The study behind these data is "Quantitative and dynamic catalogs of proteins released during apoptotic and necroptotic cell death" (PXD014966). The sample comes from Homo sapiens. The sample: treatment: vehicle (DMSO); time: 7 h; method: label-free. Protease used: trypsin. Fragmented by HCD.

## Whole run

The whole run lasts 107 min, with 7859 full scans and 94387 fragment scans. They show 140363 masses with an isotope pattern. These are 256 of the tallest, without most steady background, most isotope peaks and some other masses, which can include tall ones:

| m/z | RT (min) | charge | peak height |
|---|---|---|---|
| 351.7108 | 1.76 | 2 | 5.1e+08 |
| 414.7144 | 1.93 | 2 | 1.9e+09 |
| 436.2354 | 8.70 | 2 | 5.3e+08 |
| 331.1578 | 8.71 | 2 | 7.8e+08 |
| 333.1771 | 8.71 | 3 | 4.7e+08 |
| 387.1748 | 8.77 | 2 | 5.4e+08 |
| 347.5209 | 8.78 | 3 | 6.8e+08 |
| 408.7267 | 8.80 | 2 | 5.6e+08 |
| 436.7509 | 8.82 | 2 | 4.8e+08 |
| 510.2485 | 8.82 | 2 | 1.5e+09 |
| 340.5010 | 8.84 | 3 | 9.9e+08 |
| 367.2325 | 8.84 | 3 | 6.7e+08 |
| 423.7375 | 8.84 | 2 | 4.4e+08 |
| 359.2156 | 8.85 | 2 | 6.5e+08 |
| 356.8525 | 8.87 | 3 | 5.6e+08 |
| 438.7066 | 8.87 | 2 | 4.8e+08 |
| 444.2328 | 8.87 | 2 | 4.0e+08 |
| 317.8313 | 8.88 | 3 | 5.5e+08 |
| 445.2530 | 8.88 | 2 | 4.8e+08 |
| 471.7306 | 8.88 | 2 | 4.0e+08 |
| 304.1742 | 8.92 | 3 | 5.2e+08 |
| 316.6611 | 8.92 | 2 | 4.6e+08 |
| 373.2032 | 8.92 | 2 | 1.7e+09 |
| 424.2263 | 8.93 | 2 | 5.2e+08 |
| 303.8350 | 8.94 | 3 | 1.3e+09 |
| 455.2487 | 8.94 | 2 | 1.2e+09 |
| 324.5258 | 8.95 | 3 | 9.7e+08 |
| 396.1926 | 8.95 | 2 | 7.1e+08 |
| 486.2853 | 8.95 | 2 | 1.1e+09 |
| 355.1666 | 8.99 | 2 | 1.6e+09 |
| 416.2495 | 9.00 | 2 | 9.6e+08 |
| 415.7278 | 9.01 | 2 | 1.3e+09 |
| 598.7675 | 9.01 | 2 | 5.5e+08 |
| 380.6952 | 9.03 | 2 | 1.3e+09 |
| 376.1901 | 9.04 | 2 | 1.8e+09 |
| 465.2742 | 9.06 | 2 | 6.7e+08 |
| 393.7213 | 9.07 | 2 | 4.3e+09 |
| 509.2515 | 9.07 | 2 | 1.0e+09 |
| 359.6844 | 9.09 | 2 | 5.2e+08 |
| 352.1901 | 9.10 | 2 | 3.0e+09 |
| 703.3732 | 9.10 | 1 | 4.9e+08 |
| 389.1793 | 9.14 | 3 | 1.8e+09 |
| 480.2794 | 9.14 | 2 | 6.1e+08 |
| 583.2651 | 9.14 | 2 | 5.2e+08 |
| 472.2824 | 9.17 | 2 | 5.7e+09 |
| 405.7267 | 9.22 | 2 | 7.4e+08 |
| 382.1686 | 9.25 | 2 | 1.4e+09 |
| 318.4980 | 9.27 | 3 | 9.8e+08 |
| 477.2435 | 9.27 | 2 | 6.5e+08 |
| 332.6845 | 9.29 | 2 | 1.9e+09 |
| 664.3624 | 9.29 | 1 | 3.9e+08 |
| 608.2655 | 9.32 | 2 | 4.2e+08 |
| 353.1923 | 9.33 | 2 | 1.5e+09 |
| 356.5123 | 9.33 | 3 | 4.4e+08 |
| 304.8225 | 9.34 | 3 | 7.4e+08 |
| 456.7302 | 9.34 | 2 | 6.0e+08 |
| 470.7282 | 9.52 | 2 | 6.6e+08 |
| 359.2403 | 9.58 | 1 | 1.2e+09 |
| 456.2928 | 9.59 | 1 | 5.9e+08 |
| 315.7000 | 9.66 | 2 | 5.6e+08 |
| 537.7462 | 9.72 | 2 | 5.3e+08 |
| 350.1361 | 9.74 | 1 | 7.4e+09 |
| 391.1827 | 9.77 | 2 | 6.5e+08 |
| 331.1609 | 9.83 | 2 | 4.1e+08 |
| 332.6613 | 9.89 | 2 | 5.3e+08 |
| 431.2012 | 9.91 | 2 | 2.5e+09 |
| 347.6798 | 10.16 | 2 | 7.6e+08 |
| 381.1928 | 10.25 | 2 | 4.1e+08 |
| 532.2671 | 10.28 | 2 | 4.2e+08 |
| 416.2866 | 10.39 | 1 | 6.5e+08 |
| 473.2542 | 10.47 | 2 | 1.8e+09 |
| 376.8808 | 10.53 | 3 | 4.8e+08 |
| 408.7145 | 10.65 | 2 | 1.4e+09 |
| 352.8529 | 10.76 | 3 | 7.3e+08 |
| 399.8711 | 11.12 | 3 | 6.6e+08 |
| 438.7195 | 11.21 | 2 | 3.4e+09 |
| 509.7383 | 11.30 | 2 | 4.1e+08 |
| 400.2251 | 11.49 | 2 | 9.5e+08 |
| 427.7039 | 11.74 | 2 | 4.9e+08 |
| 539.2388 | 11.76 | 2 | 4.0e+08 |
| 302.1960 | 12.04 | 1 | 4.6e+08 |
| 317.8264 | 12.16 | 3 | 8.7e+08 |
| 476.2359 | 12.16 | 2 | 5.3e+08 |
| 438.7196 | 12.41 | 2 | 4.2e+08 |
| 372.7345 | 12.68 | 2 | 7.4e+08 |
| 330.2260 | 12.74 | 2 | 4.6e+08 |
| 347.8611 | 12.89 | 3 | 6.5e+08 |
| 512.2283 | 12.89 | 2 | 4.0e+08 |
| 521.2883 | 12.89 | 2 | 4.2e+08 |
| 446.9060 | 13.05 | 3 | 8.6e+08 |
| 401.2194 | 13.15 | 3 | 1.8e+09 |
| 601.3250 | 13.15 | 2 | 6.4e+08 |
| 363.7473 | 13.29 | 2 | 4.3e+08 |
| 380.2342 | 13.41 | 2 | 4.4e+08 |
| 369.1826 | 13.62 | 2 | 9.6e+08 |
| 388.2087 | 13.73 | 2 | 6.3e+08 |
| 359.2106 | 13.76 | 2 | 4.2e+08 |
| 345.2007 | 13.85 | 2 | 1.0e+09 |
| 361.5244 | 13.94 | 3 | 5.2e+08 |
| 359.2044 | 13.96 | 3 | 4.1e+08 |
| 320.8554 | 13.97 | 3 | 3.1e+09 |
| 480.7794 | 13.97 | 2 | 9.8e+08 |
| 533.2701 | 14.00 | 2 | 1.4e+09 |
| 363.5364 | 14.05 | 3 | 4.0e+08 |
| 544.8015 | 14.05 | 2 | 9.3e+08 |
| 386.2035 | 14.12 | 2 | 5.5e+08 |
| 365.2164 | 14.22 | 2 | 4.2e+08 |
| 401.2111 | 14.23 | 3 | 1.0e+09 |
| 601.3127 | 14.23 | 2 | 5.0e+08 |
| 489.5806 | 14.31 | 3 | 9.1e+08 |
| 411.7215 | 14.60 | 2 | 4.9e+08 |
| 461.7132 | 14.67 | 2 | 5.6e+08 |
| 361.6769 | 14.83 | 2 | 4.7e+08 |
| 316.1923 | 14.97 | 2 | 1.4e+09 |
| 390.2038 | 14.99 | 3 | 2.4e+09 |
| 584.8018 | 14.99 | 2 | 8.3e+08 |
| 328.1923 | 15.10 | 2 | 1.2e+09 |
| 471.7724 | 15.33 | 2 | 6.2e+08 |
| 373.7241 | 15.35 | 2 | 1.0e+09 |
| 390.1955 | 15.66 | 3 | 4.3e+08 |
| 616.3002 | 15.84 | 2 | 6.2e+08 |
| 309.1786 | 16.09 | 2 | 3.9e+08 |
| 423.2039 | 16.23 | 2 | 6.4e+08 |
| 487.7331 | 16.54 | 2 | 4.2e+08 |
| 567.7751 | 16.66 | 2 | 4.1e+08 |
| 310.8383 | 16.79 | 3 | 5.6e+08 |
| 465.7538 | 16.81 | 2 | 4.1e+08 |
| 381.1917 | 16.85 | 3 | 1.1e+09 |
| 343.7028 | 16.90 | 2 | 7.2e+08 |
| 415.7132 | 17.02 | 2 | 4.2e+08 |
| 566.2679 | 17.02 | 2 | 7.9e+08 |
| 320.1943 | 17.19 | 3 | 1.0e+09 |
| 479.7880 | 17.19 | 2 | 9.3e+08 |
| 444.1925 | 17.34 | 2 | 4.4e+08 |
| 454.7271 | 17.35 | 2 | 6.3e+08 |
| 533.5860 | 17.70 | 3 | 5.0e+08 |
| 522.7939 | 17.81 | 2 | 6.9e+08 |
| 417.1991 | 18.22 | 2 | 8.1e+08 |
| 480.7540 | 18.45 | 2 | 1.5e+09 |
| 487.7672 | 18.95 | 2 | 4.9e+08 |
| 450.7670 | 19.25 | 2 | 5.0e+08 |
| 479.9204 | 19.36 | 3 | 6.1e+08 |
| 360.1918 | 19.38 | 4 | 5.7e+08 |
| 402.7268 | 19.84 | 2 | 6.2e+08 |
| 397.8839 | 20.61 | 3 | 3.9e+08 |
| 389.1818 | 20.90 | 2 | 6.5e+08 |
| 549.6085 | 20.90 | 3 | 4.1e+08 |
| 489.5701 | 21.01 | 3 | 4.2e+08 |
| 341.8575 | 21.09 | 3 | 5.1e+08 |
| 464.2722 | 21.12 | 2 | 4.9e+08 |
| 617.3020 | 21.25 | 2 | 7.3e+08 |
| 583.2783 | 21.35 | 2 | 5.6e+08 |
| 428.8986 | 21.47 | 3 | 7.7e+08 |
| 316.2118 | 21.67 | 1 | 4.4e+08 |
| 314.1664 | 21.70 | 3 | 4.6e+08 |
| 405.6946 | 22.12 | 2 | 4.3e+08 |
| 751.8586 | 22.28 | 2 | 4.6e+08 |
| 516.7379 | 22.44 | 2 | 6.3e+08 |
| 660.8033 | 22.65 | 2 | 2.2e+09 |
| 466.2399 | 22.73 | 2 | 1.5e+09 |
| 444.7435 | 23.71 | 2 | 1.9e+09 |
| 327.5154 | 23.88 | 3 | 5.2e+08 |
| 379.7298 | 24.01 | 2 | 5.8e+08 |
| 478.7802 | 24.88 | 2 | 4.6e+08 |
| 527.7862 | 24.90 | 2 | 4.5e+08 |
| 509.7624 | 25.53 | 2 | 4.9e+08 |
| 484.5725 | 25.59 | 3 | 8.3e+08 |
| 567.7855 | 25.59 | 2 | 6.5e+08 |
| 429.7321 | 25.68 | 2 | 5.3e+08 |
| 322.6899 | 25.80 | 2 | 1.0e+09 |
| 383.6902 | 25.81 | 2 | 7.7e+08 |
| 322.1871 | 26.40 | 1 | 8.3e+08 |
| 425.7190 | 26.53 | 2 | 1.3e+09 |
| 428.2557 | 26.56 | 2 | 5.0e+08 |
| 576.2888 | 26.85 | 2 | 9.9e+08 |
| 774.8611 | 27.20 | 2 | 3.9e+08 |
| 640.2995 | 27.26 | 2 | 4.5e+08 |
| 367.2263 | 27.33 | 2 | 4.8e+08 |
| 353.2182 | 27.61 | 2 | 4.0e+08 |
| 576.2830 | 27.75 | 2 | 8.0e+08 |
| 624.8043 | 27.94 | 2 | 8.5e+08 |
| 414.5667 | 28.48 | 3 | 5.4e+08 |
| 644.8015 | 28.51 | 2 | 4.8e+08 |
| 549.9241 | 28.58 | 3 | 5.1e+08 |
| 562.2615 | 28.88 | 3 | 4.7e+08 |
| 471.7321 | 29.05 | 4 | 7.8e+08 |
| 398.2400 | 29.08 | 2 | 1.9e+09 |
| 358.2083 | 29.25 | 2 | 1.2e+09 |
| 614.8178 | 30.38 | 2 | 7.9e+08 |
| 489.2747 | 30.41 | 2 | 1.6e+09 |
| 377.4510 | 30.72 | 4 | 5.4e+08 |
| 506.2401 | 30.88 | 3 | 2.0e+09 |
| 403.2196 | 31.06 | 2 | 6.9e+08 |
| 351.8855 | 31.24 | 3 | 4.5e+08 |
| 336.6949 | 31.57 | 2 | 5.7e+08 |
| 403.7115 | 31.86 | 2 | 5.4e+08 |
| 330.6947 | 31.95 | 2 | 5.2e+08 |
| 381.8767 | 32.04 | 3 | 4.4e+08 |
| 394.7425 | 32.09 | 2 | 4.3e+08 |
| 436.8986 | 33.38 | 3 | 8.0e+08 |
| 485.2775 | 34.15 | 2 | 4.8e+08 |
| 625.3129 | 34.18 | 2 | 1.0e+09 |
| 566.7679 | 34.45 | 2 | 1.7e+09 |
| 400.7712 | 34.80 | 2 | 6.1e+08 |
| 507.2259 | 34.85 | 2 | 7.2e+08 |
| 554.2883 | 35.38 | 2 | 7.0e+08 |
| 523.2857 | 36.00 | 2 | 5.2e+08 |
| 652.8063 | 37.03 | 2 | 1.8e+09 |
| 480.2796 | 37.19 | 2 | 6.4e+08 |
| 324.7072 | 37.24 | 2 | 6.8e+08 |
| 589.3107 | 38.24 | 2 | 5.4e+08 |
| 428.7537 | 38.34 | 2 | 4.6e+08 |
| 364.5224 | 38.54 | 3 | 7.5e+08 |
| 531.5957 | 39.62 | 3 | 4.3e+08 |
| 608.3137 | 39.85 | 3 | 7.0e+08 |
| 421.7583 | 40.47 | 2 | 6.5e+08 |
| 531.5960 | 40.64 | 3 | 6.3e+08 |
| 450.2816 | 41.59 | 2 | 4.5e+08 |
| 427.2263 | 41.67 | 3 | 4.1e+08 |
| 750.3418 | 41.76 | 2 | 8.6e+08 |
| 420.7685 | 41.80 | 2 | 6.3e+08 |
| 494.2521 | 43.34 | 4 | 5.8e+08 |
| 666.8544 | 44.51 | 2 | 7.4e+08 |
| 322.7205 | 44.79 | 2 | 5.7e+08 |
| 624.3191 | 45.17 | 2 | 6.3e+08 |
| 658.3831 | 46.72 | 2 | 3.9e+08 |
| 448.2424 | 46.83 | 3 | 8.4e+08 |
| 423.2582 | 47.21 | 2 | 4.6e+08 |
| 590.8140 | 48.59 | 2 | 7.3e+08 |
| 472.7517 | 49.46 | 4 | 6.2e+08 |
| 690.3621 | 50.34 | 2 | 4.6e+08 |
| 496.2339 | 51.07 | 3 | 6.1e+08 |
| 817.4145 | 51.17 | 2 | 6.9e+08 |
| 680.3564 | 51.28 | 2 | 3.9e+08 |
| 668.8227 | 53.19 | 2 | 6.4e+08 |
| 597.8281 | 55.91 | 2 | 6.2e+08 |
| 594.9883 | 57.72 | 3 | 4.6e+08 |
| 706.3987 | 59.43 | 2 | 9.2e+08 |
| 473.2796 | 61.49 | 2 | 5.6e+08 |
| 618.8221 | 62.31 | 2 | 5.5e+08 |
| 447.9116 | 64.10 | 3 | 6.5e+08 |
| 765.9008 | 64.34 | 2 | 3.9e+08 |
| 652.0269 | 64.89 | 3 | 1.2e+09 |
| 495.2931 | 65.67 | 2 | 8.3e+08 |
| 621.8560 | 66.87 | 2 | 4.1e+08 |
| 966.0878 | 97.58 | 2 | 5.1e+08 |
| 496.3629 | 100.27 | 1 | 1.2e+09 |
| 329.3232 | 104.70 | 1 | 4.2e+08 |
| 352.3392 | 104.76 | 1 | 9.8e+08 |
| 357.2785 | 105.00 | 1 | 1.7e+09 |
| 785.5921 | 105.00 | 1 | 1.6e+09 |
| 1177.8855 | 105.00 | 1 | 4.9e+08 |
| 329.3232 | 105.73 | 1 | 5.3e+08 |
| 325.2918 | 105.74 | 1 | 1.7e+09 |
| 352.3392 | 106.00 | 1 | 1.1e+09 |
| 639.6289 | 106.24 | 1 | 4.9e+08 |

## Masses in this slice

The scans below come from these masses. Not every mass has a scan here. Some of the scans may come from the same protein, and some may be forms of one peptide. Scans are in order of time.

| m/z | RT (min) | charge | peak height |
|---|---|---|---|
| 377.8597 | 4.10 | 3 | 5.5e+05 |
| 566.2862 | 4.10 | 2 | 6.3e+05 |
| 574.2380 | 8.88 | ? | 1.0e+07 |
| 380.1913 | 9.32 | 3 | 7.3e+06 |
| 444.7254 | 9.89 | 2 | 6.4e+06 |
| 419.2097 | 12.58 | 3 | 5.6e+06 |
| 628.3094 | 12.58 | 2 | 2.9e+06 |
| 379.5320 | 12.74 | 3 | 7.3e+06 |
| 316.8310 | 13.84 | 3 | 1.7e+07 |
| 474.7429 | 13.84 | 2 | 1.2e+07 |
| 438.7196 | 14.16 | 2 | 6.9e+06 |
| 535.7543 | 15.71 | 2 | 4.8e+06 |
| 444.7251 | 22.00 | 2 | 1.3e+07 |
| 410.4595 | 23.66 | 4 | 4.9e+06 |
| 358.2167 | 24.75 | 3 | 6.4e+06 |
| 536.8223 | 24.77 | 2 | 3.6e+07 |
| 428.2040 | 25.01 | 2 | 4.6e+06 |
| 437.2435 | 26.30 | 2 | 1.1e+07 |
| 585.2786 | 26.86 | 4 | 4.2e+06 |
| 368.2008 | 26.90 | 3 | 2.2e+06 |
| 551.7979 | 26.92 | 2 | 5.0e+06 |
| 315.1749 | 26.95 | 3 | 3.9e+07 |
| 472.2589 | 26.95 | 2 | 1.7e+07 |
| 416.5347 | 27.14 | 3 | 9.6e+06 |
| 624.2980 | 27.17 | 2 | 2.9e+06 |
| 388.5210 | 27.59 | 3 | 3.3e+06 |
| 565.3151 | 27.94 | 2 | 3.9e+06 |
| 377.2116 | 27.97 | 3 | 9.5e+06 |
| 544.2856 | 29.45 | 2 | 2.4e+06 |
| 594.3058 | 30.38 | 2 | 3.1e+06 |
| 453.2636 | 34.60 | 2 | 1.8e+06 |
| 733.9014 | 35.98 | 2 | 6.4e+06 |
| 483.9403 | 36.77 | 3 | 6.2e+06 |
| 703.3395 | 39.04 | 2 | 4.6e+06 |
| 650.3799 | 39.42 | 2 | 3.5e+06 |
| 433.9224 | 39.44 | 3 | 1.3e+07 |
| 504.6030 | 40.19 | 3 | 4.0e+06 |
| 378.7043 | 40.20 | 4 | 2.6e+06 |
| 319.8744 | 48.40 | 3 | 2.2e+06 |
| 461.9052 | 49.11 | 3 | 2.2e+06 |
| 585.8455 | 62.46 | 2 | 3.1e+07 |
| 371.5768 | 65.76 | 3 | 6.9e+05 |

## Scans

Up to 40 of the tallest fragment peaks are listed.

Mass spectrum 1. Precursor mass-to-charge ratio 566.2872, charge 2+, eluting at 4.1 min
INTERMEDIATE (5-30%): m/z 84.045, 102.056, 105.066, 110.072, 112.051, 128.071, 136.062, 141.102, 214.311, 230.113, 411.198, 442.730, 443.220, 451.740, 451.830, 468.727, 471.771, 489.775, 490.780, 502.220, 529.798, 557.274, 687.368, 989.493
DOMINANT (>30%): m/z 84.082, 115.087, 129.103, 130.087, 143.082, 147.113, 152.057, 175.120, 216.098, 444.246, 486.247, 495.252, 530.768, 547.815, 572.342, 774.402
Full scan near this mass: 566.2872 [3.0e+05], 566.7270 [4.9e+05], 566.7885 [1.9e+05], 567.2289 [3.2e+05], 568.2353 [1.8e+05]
Candidate peptides:
1. AASQSDKPAEK - 0.99
Peak assignments:
Imm-E-H2O	84.05
Imm-K-NH3	84.08
Imm-E	102.06
a2	115.09
y1-H2O	129.10
y1-NH3	130.09
b2	143.08
y1	147.11
internal SQ	216.10
b3	230.11
y8-H2O^2+	442.73
y8-NH3^2+	443.22
y4	444.25
y9-H2O^2+	486.25
y9^2+	495.25
y10^2+	530.77
y5	572.34
y6	687.37
y7	774.40
y9	989.49

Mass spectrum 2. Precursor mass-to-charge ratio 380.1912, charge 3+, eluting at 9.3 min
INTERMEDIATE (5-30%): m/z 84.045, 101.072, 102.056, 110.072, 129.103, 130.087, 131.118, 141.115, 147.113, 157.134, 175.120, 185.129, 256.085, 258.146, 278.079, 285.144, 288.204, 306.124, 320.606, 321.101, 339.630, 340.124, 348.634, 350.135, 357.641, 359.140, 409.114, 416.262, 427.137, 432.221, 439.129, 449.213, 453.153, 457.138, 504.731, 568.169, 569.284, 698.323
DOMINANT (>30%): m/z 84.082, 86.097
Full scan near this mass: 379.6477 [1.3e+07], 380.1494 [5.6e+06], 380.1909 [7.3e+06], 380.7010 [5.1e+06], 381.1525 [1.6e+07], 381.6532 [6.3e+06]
Candidate peptides:
1. LQAQEHGAER - 0.99
Peak assignments:
Imm-E-H2O	84.05
Imm-L/I	86.10
Imm-Q	101.07
Imm-E	102.06
Imm-H	110.07
y1	175.12
y5^2+	285.14
y4	432.22
y8^2+	449.21
y9-NH3^2+	504.73
y5	569.28
y6	698.32

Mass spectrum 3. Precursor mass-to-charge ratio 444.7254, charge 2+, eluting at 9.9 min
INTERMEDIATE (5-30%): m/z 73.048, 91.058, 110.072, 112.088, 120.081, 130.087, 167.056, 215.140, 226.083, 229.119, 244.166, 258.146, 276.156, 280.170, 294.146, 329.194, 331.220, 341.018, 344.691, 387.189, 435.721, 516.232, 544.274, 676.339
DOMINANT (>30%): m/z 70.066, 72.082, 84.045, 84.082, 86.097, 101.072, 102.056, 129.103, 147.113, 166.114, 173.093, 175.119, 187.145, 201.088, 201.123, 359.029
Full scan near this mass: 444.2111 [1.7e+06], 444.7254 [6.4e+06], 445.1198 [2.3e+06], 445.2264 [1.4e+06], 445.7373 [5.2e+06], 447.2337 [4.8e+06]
Candidate peptides:
1. QNLQEEK - 0.90
Peak assignments:
Imm-E-H2O	84.05
Imm-K-NH3	84.08
Imm-L/I	86.10
a1	101.07
Imm-E	102.06
y1-H2O	129.10
y1-NH3	130.09
y1	147.11
b2-NH3	226.08
y2-H2O	258.15
y2	276.16
y3-H2O	387.19
precursor-H2O^2+	435.72
y4-NH3	516.23

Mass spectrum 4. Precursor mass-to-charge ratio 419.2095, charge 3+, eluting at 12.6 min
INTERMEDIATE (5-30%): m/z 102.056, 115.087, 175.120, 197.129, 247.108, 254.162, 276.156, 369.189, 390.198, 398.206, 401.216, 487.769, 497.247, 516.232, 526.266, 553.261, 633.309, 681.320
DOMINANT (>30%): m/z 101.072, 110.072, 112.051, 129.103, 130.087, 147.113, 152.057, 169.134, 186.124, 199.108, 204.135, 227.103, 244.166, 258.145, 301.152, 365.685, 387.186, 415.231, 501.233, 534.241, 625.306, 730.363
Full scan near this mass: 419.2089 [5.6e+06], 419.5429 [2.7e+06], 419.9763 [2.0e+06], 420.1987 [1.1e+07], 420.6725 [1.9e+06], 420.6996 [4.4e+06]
Candidate peptides:
1. GKDPQPVEEEK - 0.99
Peak assignments:
Imm-Q	101.07
Imm-E	102.06
y1-H2O	129.10
y1-NH3	130.09
y1	147.11
b2	186.12
y2-H2O	258.15
y2	276.16
b3	301.15
y6^2+	365.69
y3-H2O	387.19
b4	398.21
y4-H2O	516.23
b5	526.27
y4	534.24
y5	633.31
y6	730.36
Apparently also in the isolation window: RPDQQLQGEGK (3+, m/z 419.22): y2 204.14, b2 254.16, b3 369.19, y4 390.20, b4 497.25, b5 625.31

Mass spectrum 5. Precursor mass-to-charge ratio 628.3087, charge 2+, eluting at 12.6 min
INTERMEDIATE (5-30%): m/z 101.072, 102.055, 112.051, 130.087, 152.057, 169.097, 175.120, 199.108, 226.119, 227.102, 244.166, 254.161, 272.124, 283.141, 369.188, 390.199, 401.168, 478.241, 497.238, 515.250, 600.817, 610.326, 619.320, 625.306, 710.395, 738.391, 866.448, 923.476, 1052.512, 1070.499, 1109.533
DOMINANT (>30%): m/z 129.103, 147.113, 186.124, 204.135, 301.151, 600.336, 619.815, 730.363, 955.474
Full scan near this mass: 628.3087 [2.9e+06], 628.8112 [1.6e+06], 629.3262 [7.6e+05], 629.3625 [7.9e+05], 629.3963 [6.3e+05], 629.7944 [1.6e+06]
Same neutral mass as scan 4, at another charge and at about the same time. Shared peaks include scan 4's b2, b3, y1 and y6.
Candidate peptides:
1. GKDPQPVEEEK - 0.90
Peak assignments:
Imm-Q	101.07
Imm-E	102.06
y1-H2O	129.10
y1-NH3	130.09
y1	147.11
b2-NH3	169.10
b2	186.12
b3-H2O	283.14
b3	301.15
y8^2+	478.24
y6	730.36
y8	955.47
y9	1070.50
Apparently also in the isolation window: RPDQQLQGEGK (2+, m/z 628.32): y2 204.14, b2 254.16, b3 369.19, y4 390.20, b5 625.31, b6 738.39, b7 866.45, b8 923.48, b9 1052.51, b10 1109.53

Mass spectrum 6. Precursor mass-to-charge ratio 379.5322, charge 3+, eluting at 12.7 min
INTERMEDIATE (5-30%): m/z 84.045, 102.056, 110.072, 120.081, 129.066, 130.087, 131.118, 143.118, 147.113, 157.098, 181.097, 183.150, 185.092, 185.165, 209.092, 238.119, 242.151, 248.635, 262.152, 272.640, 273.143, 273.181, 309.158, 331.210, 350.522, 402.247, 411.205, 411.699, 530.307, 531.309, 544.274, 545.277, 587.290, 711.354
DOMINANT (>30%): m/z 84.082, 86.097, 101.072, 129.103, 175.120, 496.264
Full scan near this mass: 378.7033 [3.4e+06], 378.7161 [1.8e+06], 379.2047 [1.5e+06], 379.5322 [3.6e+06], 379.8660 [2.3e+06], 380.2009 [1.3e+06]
Candidate peptides:
1. SPLQSQPHSR - 0.99
Peak assignments:
Imm-Q-NH3	84.05
Imm-L/I	86.10
Imm-Q	101.07
Imm-H	110.07
a2	157.10
y1	175.12
b2	185.09
y4^2+	248.64
y2	262.15
y9^3+	350.52
y7-H2O^2+	411.21
y7-NH3^2+	411.70
y4	496.26
y6	711.35

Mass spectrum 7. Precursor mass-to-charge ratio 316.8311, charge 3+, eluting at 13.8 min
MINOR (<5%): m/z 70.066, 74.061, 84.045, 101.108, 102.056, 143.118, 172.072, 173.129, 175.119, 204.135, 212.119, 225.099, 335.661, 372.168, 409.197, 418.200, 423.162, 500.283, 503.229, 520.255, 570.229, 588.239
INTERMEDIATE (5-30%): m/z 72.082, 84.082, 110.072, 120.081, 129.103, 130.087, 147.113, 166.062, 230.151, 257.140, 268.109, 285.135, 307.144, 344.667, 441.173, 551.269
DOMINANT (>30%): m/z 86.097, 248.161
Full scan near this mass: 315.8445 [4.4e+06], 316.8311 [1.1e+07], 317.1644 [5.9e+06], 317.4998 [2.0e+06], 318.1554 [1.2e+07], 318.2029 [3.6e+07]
Candidate peptides:
1. LFHSTDTK - 0.99
Peak assignments:
y1^2+	74.06
Imm-K-NH3	84.08
Imm-L/I	86.10
Imm-K	101.11
Imm-H	110.07
Imm-F	120.08
y1-H2O	129.10
y1-NH3	130.09
y1	147.11
internal HS	225.10
y2-H2O	230.15
y2	248.16
internal FH-CO	257.14
internal FH	285.14
y6-H2O^2+	335.66
y6^2+	344.67
internal FHS	372.17
y7-H2O^2+	409.20
y7^2+	418.20
internal HSTD	441.17
y5	551.27

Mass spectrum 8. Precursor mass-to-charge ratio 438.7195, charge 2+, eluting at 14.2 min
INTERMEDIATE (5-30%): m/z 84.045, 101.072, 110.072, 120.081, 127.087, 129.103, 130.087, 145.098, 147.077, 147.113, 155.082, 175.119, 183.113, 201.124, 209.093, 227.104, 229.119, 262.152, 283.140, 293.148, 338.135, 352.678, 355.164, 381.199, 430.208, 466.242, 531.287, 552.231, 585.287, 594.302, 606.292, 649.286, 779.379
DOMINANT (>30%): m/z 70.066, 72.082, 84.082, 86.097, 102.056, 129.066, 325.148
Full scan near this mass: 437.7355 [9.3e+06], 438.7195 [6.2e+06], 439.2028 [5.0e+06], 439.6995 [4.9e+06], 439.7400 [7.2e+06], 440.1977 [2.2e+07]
Candidate peptides:
1. PGQQGFSR - 0.90
Peak assignments:
Imm-P	70.07
Imm-Q-NH3	84.05
Imm-Q	101.07
Imm-F	120.08
a2	127.09
b2	155.08
y1	175.12
y2	262.15
b3	283.14
y6-H2O^2+	352.68
precursor-NH3^2+	430.21
y4	466.24
y5	594.30
y7	779.38

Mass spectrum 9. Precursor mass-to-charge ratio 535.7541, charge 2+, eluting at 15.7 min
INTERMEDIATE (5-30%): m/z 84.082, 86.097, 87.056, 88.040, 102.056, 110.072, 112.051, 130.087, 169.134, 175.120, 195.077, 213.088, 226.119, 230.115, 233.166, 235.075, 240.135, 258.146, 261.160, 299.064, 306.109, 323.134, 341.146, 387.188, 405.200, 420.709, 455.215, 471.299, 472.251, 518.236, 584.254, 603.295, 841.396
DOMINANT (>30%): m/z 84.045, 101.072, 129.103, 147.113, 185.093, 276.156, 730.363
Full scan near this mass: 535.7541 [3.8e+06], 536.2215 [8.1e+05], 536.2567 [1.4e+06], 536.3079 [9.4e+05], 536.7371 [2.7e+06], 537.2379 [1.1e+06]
Relative to scan 4, this peptide measures about 185.11 Da lighter. The peaks in common include that scan's y1, y2 and y6. Shifted by that mass: scan 4's b4 to 213.09 (b2 here), b5 to 341.15 (b3 here).
Candidate peptides:
1. DPQPVEEEK - 0.99
Peak assignments:
Imm-E-H2O	84.05
Imm-K-NH3	84.08
a1	88.04
Imm-Q	101.07
Imm-E	102.06
y1-H2O	129.10
y1-NH3	130.09
y1	147.11
a2	185.09
b2-H2O	195.08
b2	213.09
internal PQ	226.12
y2-H2O	258.15
y2	276.16
b3-H2O	323.13
b3	341.15
y3-H2O	387.19
y3	405.20
y7-H2O^2+	420.71
internal PVEE	455.22
internal PVEEE	584.25
y6	730.36
y7-NH3	841.40

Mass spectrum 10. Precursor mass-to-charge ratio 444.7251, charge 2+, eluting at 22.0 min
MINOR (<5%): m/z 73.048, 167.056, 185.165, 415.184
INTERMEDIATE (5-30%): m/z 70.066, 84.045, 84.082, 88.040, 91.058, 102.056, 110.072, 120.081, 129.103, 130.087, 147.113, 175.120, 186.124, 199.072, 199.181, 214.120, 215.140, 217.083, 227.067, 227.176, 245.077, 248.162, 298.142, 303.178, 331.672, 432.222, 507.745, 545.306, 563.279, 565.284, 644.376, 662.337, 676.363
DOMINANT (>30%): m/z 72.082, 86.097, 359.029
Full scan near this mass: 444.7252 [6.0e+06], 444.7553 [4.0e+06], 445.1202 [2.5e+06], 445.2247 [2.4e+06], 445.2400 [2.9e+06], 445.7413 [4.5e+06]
Candidate peptides:
1. EDVLEQR - 0.99
Peak assignments:
Imm-V	72.08
Imm-E-H2O	84.05
Imm-L/I	86.10
Imm-D	88.04
a1	102.06
y1	175.12
a2	217.08
b2-H2O	227.07
b2	245.08
y2	303.18
y3	432.22
y4	545.31
y5	644.38

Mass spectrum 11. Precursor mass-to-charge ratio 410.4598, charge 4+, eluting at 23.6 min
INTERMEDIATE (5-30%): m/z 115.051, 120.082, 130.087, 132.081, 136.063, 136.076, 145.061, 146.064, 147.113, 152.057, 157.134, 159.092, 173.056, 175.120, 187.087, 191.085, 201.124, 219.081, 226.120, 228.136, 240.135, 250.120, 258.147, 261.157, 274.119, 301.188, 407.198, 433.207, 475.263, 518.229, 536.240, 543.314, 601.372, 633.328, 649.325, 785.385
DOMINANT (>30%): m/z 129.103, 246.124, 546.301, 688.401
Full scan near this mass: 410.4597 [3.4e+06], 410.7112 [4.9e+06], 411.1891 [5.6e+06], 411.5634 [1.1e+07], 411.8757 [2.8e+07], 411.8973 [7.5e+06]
Candidate peptides:
1. VQNNLYHHC[+57.0215]VINK - 0.90
Peak assignments:
y1-H2O	129.10
y1-NH3	130.09
Imm-Y	136.08
y1	147.11
b2	228.14
y2	261.16
y10^2+	649.33

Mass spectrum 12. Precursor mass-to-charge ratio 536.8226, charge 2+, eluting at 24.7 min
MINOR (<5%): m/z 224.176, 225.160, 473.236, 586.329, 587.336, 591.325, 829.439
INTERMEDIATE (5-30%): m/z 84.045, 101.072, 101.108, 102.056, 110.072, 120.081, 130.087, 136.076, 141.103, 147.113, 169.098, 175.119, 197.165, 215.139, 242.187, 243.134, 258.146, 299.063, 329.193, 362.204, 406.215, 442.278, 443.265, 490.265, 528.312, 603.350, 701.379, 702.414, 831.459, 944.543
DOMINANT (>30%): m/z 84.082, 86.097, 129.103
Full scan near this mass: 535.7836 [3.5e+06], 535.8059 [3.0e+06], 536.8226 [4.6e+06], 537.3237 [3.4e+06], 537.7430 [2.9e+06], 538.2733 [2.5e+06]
Candidate peptides:
1. KLEVLQSQK - 0.99
Peak assignments:
Imm-E-H2O	84.05
Imm-K-NH3	84.08
Imm-L/I	86.10
Imm-Q	101.07
a1	101.11
Imm-E	102.06
y1-H2O	129.10
y1-NH3	130.09
y1	147.11
b2-H2O	224.18
b2-NH3	225.16
b2	242.19
y2-NH3	258.15
y3	362.20
y4-NH3	473.24
y4	490.27
precursor-NH3^2+	528.31
y5	603.35
y6	702.41
y7	831.46
y8	944.54

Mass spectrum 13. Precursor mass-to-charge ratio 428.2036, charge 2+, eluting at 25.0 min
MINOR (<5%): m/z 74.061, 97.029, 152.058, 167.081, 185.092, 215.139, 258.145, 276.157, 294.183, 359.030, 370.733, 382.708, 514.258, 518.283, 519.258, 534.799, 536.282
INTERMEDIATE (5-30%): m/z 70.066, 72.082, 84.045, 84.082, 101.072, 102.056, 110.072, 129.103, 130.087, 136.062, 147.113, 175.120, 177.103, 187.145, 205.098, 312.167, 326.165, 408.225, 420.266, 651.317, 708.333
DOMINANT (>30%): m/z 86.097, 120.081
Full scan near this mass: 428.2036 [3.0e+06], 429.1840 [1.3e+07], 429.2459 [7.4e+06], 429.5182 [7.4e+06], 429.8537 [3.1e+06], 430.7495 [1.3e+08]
Candidate peptides:
1. FGDQGGFK - 0.99
Peak assignments:
Imm-Q-NH3	84.05
Imm-K-NH3	84.08
Imm-Q	101.07
Imm-F	120.08
y1-H2O	129.10
y1-NH3	130.09
y1	147.11
a2	177.10
b2	205.10
y2	294.18
y6^2+	326.17
y4	408.23
y5-NH3	519.26
y5	536.28
y6	651.32
y7	708.33

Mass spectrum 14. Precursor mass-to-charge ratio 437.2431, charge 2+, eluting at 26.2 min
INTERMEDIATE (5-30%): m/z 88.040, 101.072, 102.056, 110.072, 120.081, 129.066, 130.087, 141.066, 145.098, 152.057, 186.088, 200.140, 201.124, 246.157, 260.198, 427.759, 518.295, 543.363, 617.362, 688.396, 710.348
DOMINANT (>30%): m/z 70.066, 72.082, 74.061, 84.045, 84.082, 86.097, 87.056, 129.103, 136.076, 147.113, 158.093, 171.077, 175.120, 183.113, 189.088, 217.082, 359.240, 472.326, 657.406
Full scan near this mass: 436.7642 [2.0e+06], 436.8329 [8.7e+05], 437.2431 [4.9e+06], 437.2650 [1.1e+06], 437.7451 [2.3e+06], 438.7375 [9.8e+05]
Candidate peptides:
1. TDNALIAR - 0.99
Peak assignments:
a1	74.06
Imm-L/I	86.10
Imm-N	87.06
Imm-D	88.04
y1-NH3	158.09
y1	175.12
a2	189.09
b2	217.08
y2	246.16
y3	359.24
y4	472.33
y5	543.36
y6	657.41

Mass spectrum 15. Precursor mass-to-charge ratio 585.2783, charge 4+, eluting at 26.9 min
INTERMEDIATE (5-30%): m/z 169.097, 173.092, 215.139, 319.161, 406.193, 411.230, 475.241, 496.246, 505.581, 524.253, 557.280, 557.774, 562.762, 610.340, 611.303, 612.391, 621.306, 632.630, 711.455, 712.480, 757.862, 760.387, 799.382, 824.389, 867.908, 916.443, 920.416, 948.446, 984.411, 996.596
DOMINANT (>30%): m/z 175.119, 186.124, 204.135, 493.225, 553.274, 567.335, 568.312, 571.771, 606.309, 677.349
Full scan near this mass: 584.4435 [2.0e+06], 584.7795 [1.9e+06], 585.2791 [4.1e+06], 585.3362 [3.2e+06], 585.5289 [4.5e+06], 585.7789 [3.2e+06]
Candidate peptides:
1. GAEGKPPGHSSHVLC[+57.0215]M[+15.9949]AISSDGK - 0.99
Peak assignments:
y2-H2O	186.12
y2	204.14
y3	319.16
y4	406.19
y5	493.23
b15^3+	505.58
b12-H2O^2+	562.76
b12^2+	571.77
y6	606.31
b13^2+	621.31
y18^3+	632.63
y7	677.35
b15^2+	757.86
y8-CH4SO	760.39
y8	824.39
y18-CH4SO^2+	916.44
y9-CH4SO	920.42
y18^2+	948.45
y9	984.41

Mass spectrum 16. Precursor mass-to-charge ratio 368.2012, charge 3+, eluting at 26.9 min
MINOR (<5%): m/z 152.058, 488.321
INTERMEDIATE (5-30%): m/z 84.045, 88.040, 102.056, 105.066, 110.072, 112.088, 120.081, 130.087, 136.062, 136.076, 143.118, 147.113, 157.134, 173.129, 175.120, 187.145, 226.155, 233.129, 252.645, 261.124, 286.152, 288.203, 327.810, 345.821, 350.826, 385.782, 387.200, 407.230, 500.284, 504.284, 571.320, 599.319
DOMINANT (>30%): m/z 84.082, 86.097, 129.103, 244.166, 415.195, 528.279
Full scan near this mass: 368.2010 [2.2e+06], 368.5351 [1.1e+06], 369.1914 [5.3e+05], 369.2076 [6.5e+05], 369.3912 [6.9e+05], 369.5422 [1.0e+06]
Candidate peptides:
1. REELAPYPK - 0.99
Peak assignments:
Imm-E-H2O	84.05
Imm-K-NH3	84.08
Imm-L/I	86.10
Imm-E	102.06
Imm-R-NH3	112.09
y1-H2O	129.10
y1-NH3	130.09
Imm-Y	136.08
y1	147.11
y2-H2O	226.16
internal PY-CO	233.13
y2	244.17
y4^2+	252.65
internal PY	261.12
b2	286.15
a3	387.20
y3	407.23
b3	415.20
a4	500.28
y4	504.28
b4	528.28
a5	571.32
b5	599.32

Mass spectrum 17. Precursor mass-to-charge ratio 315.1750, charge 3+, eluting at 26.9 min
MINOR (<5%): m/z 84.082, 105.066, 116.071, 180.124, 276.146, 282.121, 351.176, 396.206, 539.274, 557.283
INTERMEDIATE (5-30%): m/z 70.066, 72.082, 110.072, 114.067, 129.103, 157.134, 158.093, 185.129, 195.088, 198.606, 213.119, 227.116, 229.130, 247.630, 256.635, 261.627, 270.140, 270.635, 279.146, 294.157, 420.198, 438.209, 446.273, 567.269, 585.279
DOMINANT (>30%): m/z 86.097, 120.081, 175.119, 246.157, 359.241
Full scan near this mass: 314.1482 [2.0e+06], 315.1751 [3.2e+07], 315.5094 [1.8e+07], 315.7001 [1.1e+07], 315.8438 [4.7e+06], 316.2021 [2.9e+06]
Candidate peptides:
1. GVHGSFLAR - 0.99
Peak assignments:
Imm-V	72.08
Imm-L/I	86.10
Imm-H	110.07
Imm-F	120.08
a2	129.10
internal LA-CO	157.13
y1-NH3	158.09
y1	175.12
y3^2+	180.12
internal LA	185.13
internal HG	195.09
y2-NH3	229.13
y2	246.16
b3-H2O	276.15
internal HGS	282.12
b3	294.16
b4	351.18
y3	359.24
b5-H2O	420.20
b5	438.21
a6	557.28
b6-H2O	567.27
b6	585.28

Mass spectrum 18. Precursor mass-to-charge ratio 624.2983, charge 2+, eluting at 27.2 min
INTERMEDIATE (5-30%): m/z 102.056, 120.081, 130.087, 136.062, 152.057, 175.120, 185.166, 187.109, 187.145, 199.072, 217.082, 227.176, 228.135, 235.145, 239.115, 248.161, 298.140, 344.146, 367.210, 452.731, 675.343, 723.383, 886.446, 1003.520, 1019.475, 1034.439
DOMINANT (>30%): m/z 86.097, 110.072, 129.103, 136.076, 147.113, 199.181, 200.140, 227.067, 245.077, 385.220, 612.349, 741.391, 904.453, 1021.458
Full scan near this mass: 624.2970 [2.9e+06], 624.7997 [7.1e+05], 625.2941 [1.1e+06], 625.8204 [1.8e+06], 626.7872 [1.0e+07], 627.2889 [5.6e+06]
Candidate peptides:
1. EDVYENLHTK - 0.99
Peak assignments:
Imm-L/I	86.10
a1	102.06
Imm-H	110.07
y1-H2O	129.10
y1-NH3	130.09
Imm-Y	136.08
y1	147.11
internal NL-CO	200.14
a2	217.08
b2-H2O	227.07
internal NL	228.14
internal HT	239.12
b2	245.08
y2	248.16
b3	344.15
y3-H2O	367.21
y3	385.22
y7^2+	452.73
y5	612.35
y6-H2O	723.38
y6	741.39
y7-H2O	886.45
y7	904.45
y8	1003.52

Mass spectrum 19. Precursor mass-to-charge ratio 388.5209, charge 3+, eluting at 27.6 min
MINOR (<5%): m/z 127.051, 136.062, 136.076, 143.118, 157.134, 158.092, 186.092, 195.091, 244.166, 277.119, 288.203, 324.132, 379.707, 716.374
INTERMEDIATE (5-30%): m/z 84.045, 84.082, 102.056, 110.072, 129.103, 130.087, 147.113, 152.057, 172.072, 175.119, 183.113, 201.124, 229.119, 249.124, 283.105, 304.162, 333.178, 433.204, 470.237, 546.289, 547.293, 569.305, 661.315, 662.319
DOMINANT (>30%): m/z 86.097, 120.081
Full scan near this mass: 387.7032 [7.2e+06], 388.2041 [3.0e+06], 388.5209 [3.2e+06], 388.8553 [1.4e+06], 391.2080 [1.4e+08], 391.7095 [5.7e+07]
Candidate peptides:
1. FEGNFVHGEK - 0.99
Peak assignments:
Imm-E-H2O	84.05
Imm-K-NH3	84.08
Imm-E	102.06
Imm-H	110.07
Imm-F	120.08
y1-H2O	129.10
y1-NH3	130.09
y1	147.11
a2	249.12
b2	277.12
internal HGE	324.13
y3	333.18
y4	470.24
y5	569.31
y6	716.37

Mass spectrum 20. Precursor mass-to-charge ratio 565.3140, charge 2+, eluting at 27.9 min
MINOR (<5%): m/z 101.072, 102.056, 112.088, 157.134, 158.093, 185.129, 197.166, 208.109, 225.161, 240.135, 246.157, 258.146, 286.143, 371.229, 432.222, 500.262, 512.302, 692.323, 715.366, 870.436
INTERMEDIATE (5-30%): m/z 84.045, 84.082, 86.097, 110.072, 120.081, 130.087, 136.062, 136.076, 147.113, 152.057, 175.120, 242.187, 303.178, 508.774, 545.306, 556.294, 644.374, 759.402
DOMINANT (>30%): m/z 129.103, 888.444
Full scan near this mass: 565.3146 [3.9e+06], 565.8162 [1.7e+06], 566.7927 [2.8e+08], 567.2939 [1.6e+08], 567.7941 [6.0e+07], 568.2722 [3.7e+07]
Against scan 10, this peptide measures about 241.18 Da heavier. Recurring here: that scan's y1, y2, y3, y4 and y5.
Candidate peptides:
1. LKEDVLEQR - 0.99
Peak assignments:
Imm-E-H2O	84.05
Imm-K-NH3	84.08
Imm-L/I	86.10
Imm-Q	101.07
Imm-E	102.06
Imm-R-NH3	112.09
y1-NH3	158.09
y1	175.12
b2-NH3	225.16
internal KE-H2O	240.14
b2	242.19
internal KE	258.15
y2	303.18
b3	371.23
y3	432.22
y8-NH3^2+	500.26
y8^2+	508.77
y4	545.31
y5	644.37
y6	759.40
y7-H2O	870.44
y7	888.44

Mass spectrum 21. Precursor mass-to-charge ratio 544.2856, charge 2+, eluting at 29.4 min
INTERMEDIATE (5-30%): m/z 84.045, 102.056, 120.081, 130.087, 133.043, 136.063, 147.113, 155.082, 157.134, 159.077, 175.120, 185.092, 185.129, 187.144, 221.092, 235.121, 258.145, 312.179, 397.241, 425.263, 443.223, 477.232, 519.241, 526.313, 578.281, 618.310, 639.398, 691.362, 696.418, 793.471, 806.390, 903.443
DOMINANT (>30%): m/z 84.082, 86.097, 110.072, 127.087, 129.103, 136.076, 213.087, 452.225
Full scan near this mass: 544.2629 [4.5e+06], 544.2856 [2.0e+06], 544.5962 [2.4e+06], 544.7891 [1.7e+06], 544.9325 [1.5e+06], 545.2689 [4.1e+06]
Candidate peptides:
1. IAPDLTSQDK - 0.99
Peak assignments:
Imm-Q-NH3	84.05
Imm-K-NH3	84.08
Imm-L/I	86.10
y1-H2O	129.10
y1-NH3	130.09
y1	147.11
a2	157.13
b2	185.13
y8-H2O^2+	443.22
y8^2+	452.23
y4	477.23
y5	578.28
y6	691.36
y7	806.39
y8	903.44

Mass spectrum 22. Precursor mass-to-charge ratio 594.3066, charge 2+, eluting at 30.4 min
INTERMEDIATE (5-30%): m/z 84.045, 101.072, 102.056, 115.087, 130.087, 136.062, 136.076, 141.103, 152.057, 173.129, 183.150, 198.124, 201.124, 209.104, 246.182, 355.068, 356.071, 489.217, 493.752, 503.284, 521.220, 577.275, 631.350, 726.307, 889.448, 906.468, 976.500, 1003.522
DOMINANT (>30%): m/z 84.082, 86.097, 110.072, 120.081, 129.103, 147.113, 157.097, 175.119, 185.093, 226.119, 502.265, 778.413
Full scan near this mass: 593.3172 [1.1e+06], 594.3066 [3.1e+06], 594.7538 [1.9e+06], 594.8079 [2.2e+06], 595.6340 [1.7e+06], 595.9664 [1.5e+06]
Candidate peptides:
1. PSPQFQEQVK - 0.99
Peak assignments:
Imm-E-H2O	84.05
Imm-K-NH3	84.08
Imm-Q	101.07
Imm-E	102.06
Imm-F	120.08
y1-H2O	129.10
y1-NH3	130.09
y1	147.11
a2	157.10
b2	185.09
internal PQ-CO	198.12
internal PQ	226.12
y2	246.18
y8-NH3^2+	493.75
y8^2+	502.27
y4	503.28
y6	778.41
y7-NH3	889.45
y7	906.47
y8	1003.52

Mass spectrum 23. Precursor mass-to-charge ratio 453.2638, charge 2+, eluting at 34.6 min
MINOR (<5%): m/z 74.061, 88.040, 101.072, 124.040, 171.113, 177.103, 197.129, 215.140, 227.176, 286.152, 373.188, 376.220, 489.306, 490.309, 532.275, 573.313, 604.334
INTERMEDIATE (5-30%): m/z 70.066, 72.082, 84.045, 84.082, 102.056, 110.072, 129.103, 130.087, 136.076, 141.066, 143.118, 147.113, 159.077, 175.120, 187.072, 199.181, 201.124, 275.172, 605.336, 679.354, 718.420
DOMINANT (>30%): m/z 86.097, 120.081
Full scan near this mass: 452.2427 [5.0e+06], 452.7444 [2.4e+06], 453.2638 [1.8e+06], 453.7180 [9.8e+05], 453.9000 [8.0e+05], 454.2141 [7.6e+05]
Candidate peptides:
1. IITQFQR - 0.45
2. another sequence or form - 0.55
Peak assignments:
Imm-T	74.06
Imm-Q-NH3	84.05
Imm-L/I	86.10
Imm-Q	101.07
Imm-F	120.08
y1	175.12
a2	199.18
b2	227.18
y2-NH3	286.15
y5	679.35
Apparently also in the isolation window: GELDLTGAK (2+, m/z 452.24): y1 147.11, b2 187.07, y3 275.17, y4 376.22, y5 489.31, y6 604.33

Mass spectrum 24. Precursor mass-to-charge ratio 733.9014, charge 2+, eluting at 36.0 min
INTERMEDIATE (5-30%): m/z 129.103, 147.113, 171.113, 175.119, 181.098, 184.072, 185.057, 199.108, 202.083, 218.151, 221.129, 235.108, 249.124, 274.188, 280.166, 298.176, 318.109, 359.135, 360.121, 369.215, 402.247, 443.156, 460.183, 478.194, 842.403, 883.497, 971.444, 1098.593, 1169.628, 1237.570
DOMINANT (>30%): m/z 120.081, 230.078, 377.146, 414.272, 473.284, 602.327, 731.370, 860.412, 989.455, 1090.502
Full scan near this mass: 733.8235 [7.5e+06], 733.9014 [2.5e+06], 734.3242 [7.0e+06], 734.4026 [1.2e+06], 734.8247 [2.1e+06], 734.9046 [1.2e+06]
Candidate peptides:
1. PTVASQNQNLPVAK - 0.99
Peak assignments:
y1-H2O	129.10
y1	147.11
a2	171.11
b2-H2O	181.10
b2	199.11
y2	218.15
b3-H2O	280.17
b3	298.18
b4	369.22
y4	414.27
y8	883.50
y10	1098.59
y11	1169.63

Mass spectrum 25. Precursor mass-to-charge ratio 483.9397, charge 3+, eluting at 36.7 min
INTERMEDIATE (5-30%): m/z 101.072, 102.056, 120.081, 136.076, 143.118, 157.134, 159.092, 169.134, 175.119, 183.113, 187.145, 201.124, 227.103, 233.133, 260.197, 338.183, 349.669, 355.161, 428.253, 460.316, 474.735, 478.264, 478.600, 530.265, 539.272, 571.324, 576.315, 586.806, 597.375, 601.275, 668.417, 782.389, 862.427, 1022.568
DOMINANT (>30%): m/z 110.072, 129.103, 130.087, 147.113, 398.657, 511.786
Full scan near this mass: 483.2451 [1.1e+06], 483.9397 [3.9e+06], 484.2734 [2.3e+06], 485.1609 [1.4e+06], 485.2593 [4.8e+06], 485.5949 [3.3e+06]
Candidate peptides:
1. KADLPEQAHSIIK - 0.99
Peak assignments:
Imm-Q	101.07
Imm-E	102.06
Imm-H	110.07
y1-H2O	129.10
y1-NH3	130.09
y1	147.11
b2-NH3	183.11
y3^2+	187.15
internal SI	201.12
internal PE	227.10
y2	260.20
internal HSI	338.18
internal PEQ	355.16
b4	428.25
y4	460.32
precursor-NH3^3+	478.26
precursor-NH3^3+ isotope	478.60
y9^2+	511.79
b10-H2O^2+	530.27
b10^2+	539.27
b11-H2O^2+	586.81
y5	597.38
y6	668.42
y9	1022.57

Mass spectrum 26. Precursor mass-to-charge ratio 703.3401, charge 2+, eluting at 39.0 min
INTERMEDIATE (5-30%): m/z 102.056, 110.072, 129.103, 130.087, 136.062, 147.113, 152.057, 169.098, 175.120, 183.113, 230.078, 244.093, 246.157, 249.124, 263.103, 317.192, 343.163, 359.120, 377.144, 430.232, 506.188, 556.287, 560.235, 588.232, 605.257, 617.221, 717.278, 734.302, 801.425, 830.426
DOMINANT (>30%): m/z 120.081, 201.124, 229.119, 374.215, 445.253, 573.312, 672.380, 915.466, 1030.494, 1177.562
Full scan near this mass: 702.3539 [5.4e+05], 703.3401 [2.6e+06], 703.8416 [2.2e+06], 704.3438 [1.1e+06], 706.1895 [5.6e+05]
Candidate peptides:
1. VEFDNEVQAGAAR - 0.99
Peak assignments:
Imm-E	102.06
Imm-F	120.08
y1	175.12
a2	201.12
b2	229.12
internal DN	230.08
internal NE	244.09
y2	246.16
internal FD	263.10
y3	317.19
internal NEV	343.16
internal DNE	359.12
y4	374.22
internal FDN	377.14
y5	445.25
internal EFDN	506.19
y6-NH3	556.29
y6	573.31
b5-NH3	588.23
b5	605.26
y7	672.38
b6-NH3	717.28
b6	734.30
y8	801.43
y9	915.47
y10	1030.49
y11	1177.56

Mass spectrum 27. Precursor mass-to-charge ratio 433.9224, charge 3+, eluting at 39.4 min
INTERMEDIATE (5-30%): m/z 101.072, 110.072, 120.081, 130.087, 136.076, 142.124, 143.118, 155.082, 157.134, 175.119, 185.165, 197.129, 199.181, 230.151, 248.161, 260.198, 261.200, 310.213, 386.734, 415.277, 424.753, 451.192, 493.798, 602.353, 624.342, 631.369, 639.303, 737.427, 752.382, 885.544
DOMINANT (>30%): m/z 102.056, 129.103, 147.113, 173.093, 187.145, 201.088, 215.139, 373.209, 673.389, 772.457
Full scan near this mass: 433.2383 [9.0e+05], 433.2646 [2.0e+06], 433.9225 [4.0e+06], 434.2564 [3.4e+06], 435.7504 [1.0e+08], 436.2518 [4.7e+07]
Candidate peptides:
1. AEITLVATKPEK - 0.99
Peak assignments:
Imm-E	102.06
y1-H2O	129.10
y1-NH3	130.09
y1	147.11
a2	173.09
b2	201.09
y3	373.21
y7^2+	386.73
y9^2+	493.80
y5	602.35
y6	673.39
y7	772.46
y8	885.54

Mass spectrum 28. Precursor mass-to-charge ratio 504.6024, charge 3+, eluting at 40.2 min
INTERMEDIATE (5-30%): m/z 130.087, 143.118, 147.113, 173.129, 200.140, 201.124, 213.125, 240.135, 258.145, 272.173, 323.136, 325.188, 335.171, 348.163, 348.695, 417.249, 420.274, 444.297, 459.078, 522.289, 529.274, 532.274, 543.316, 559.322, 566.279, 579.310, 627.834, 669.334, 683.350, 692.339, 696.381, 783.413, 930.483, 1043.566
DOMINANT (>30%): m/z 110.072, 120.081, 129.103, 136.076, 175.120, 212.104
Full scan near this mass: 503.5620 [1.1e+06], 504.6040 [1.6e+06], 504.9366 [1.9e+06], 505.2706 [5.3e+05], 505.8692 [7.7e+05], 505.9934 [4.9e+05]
Candidate peptides:
1. KEPNLFSHDAVVR - 0.99
Peak assignments:
Imm-H	110.07
Imm-F	120.08
y1	175.12
internal PN	212.10
b2-H2O	240.14
b2	258.15
internal PNL	325.19
y6^2+	348.70
y4	444.30
y9^2+	522.29
y5	559.32
y10^2+	579.31
y11^2+	627.83
y12-H2O^2+	683.35
y6	696.38
y7	783.41
y8	930.48
y9	1043.57

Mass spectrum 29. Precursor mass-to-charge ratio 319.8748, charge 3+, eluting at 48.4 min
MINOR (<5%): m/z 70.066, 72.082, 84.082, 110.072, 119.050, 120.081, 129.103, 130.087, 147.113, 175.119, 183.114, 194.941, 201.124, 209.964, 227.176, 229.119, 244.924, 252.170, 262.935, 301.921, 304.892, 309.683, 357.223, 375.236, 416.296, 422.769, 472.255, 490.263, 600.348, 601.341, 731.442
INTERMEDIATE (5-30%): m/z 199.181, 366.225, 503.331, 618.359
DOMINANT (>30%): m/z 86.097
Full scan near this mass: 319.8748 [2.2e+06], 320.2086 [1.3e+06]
Candidate peptides:
1. LLLDSLRK - 0.99
Peak assignments:
Imm-K-NH3	84.08
Imm-L/I	86.10
y1-H2O	129.10
y1-NH3	130.09
y1	147.11
internal SL-H2O	183.11
a2	199.18
internal SL	201.12
b2	227.18
internal LD	229.12
y4^2+	252.17
y5^2+	309.68
y6-H2O^2+	357.22
y6^2+	366.23
y3	416.30
y7^2+	422.77
internal DSLR	472.26
y4	503.33
y5-H2O	600.35
y5	618.36
y6	731.44

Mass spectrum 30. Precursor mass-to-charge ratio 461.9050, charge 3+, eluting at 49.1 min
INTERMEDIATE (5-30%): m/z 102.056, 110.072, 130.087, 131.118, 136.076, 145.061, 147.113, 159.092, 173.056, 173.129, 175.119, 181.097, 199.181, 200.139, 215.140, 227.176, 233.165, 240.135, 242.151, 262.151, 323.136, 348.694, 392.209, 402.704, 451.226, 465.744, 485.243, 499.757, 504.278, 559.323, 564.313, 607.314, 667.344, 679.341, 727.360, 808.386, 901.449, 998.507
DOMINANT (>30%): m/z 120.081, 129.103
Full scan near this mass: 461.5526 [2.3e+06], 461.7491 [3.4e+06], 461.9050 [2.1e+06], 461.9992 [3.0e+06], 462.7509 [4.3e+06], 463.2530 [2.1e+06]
Against scan 28, the neutral mass is about 128.09 Da lighter. Recurring here: scan 28's y1, y5 and y6^2+.
Candidate peptides:
1. EPNLFSHDAVVR - 0.90
Peak assignments:
a1	102.06
Imm-H	110.07
Imm-F	120.08
y1	175.12
b3-H2O	323.14
y6^2+	348.69
y7^2+	392.21
y8^2+	465.74
y5	559.32
Apparently also in the isolation window: FIIQSEKPPHYLESR (4+, m/z 461.75): y2 262.15, y4 504.28, y5 667.34, y7 901.45, y8 998.51

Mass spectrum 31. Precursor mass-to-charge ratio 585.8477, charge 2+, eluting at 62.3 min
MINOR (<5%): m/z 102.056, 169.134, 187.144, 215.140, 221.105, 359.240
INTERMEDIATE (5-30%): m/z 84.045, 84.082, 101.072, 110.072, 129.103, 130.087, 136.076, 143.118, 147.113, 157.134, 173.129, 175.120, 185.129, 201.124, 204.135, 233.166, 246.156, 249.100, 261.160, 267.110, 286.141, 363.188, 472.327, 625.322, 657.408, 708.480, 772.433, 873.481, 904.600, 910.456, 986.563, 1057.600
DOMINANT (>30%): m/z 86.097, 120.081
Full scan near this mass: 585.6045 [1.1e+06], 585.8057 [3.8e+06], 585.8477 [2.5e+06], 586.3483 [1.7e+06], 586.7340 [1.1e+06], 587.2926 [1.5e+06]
Compared with scan 14, this peptide measures about 297.21 Da heavier. The peaks in common include scan 14's y1, y2, y3, y4 and y6.
Candidate peptides:
1. IALTDNALIAR - 0.99
Peak assignments:
Imm-L/I	86.10
a2	157.13
y1	175.12
b2	185.13
internal LT-CO	187.14
internal LT	215.14
y2	246.16
y3	359.24
y4	472.33
y6	657.41
y7	772.43
y8	873.48
y9	986.56
y10	1057.60

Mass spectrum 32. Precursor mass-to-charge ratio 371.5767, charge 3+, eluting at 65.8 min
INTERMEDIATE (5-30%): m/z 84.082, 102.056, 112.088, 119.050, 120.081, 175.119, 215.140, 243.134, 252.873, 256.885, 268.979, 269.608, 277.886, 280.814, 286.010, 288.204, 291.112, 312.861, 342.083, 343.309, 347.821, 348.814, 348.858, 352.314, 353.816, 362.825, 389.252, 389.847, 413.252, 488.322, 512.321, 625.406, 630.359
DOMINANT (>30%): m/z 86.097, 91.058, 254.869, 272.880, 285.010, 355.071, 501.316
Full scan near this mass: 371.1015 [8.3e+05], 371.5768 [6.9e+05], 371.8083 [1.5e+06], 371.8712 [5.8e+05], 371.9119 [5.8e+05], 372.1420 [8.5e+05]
Candidate peptides:
1. LRIEIVTLR - 0.99
Peak assignments:
Imm-L/I	86.10
Imm-E	102.06
Imm-R-NH3	112.09
y1	175.12
y2	288.20
y3	389.25
y4	488.32
b4	512.32
b5	625.41

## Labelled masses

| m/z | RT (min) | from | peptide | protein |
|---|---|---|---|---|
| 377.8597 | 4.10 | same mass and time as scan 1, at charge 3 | AASQSDKPAEK | EVL |
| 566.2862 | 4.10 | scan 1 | AASQSDKPAEK | EVL |
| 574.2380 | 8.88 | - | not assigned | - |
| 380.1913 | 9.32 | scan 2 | LQAQEHGAER | RABEP2 |
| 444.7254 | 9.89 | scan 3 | QNLQEEK | FAF2 |
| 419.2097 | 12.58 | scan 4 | GKDPQPVEEEK | SMIM12 |
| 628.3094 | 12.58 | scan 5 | GKDPQPVEEEK | SMIM12 |
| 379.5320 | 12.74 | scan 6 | SPLQSQPHSR | EVL |
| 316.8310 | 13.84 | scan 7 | LFHSTDTK | RNF114 |
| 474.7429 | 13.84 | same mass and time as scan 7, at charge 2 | LFHSTDTK | RNF114 |
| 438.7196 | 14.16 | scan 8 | PGQQGFSR | EVL |
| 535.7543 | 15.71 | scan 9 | DPQPVEEEK | SMIM12 |
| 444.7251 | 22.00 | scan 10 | EDVLEQR | RRP9 |
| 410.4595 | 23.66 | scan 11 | VQNNLYHHC[+57.0215]VINK | NUP160 |
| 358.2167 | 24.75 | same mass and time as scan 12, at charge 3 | KLEVLQSQK | PTPN6 |
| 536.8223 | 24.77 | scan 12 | KLEVLQSQK | PTPN6 |
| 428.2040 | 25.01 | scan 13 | FGDQGGFK | NUP153 |
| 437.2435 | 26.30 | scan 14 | TDNALIAR | RPL7 |
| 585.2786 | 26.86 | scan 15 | GAEGKPPGHSSHVLC[+57.0215]M[+15.9949]AISSDGK | RRP9 |
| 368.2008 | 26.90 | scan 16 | REELAPYPK | PQBP1 |
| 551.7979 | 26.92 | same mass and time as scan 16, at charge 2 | REELAPYPK | PQBP1 |
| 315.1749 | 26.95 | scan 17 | GVHGSFLAR | PTPN6 |
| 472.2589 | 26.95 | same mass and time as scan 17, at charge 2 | GVHGSFLAR | PTPN6 |
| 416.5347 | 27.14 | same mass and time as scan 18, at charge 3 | EDVYENLHTK | PTPN6 |
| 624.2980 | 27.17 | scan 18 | EDVYENLHTK | PTPN6 |
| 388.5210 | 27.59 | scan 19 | FEGNFVHGEK | SETD7 |
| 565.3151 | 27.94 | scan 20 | LKEDVLEQR | RRP9 |
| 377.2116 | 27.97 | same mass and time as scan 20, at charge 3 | LKEDVLEQR | RRP9 |
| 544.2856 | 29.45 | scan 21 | IAPDLTSQDK | DHODH |
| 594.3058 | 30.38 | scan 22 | PSPQFQEQVK | OAS3 |
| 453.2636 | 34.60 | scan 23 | IITQFQR (only a guess) | APAF1, if the peptide is right |
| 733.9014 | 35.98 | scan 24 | PTVASQNQNLPVAK | PICALM |
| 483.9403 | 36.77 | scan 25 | KADLPEQAHSIIK | APAF1 |
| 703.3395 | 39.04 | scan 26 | VEFDNEVQAGAAR | SNRPA |
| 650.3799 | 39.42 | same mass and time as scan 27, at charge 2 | AEITLVATKPEK | COPG2 |
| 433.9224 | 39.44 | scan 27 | AEITLVATKPEK | COPG2 |
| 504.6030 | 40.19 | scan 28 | KEPNLFSHDAVVR | REL |
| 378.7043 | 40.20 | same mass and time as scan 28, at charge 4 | KEPNLFSHDAVVR | REL |
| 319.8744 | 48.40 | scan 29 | LLLDSLRK | MGAT2 |
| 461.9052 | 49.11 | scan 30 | EPNLFSHDAVVR | REL |
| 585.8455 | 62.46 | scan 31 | IALTDNALIAR | RPL7 |
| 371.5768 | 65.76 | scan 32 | LRIEIVTLR | RABEP2 |

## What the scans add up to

- Scans 1, 6 and 8: 3 peptides of Ena/VASP-like protein (EVL, Q9UI08). These scans cover residues 28-35, 281-291 and 354-363 of its 416 residues.
- Scans 2 and 32: 2 peptides of Rab GTPase-binding effector protein 2 (RABEP2, Q9H5N1). These scans cover residues 432-450 of its 569 residues.
- Scans 4, 5 and 9: 2 peptides of Small integral membrane protein 12 (SMIM12, Q96EX1). These scans cover residues 37-47 of its 92 residues.
- Scans 10, 15 and 20: 3 peptides of U3 small nucleolar RNA-interacting protein 2 (RRP9, O43818). These scans cover residues 112-120 and 190-212 of its 475 residues.
- Scans 12, 17 and 18: 3 peptides of Tyrosine-protein phosphatase non-receptor type 6 (PTPN6, P29350). These scans cover residues 22-30, 522-530 and 561-570 of its 595 residues.
- Scans 14 and 31: 2 peptides of Large ribosomal subunit protein uL30 (RPL7, P18124). These scans cover residues 167-177 of its 248 residues.
- Scans 28 and 30: 2 peptides of Proto-oncogene c-Rel (REL, Q04864). These scans cover residues 362-374 of its 619 residues.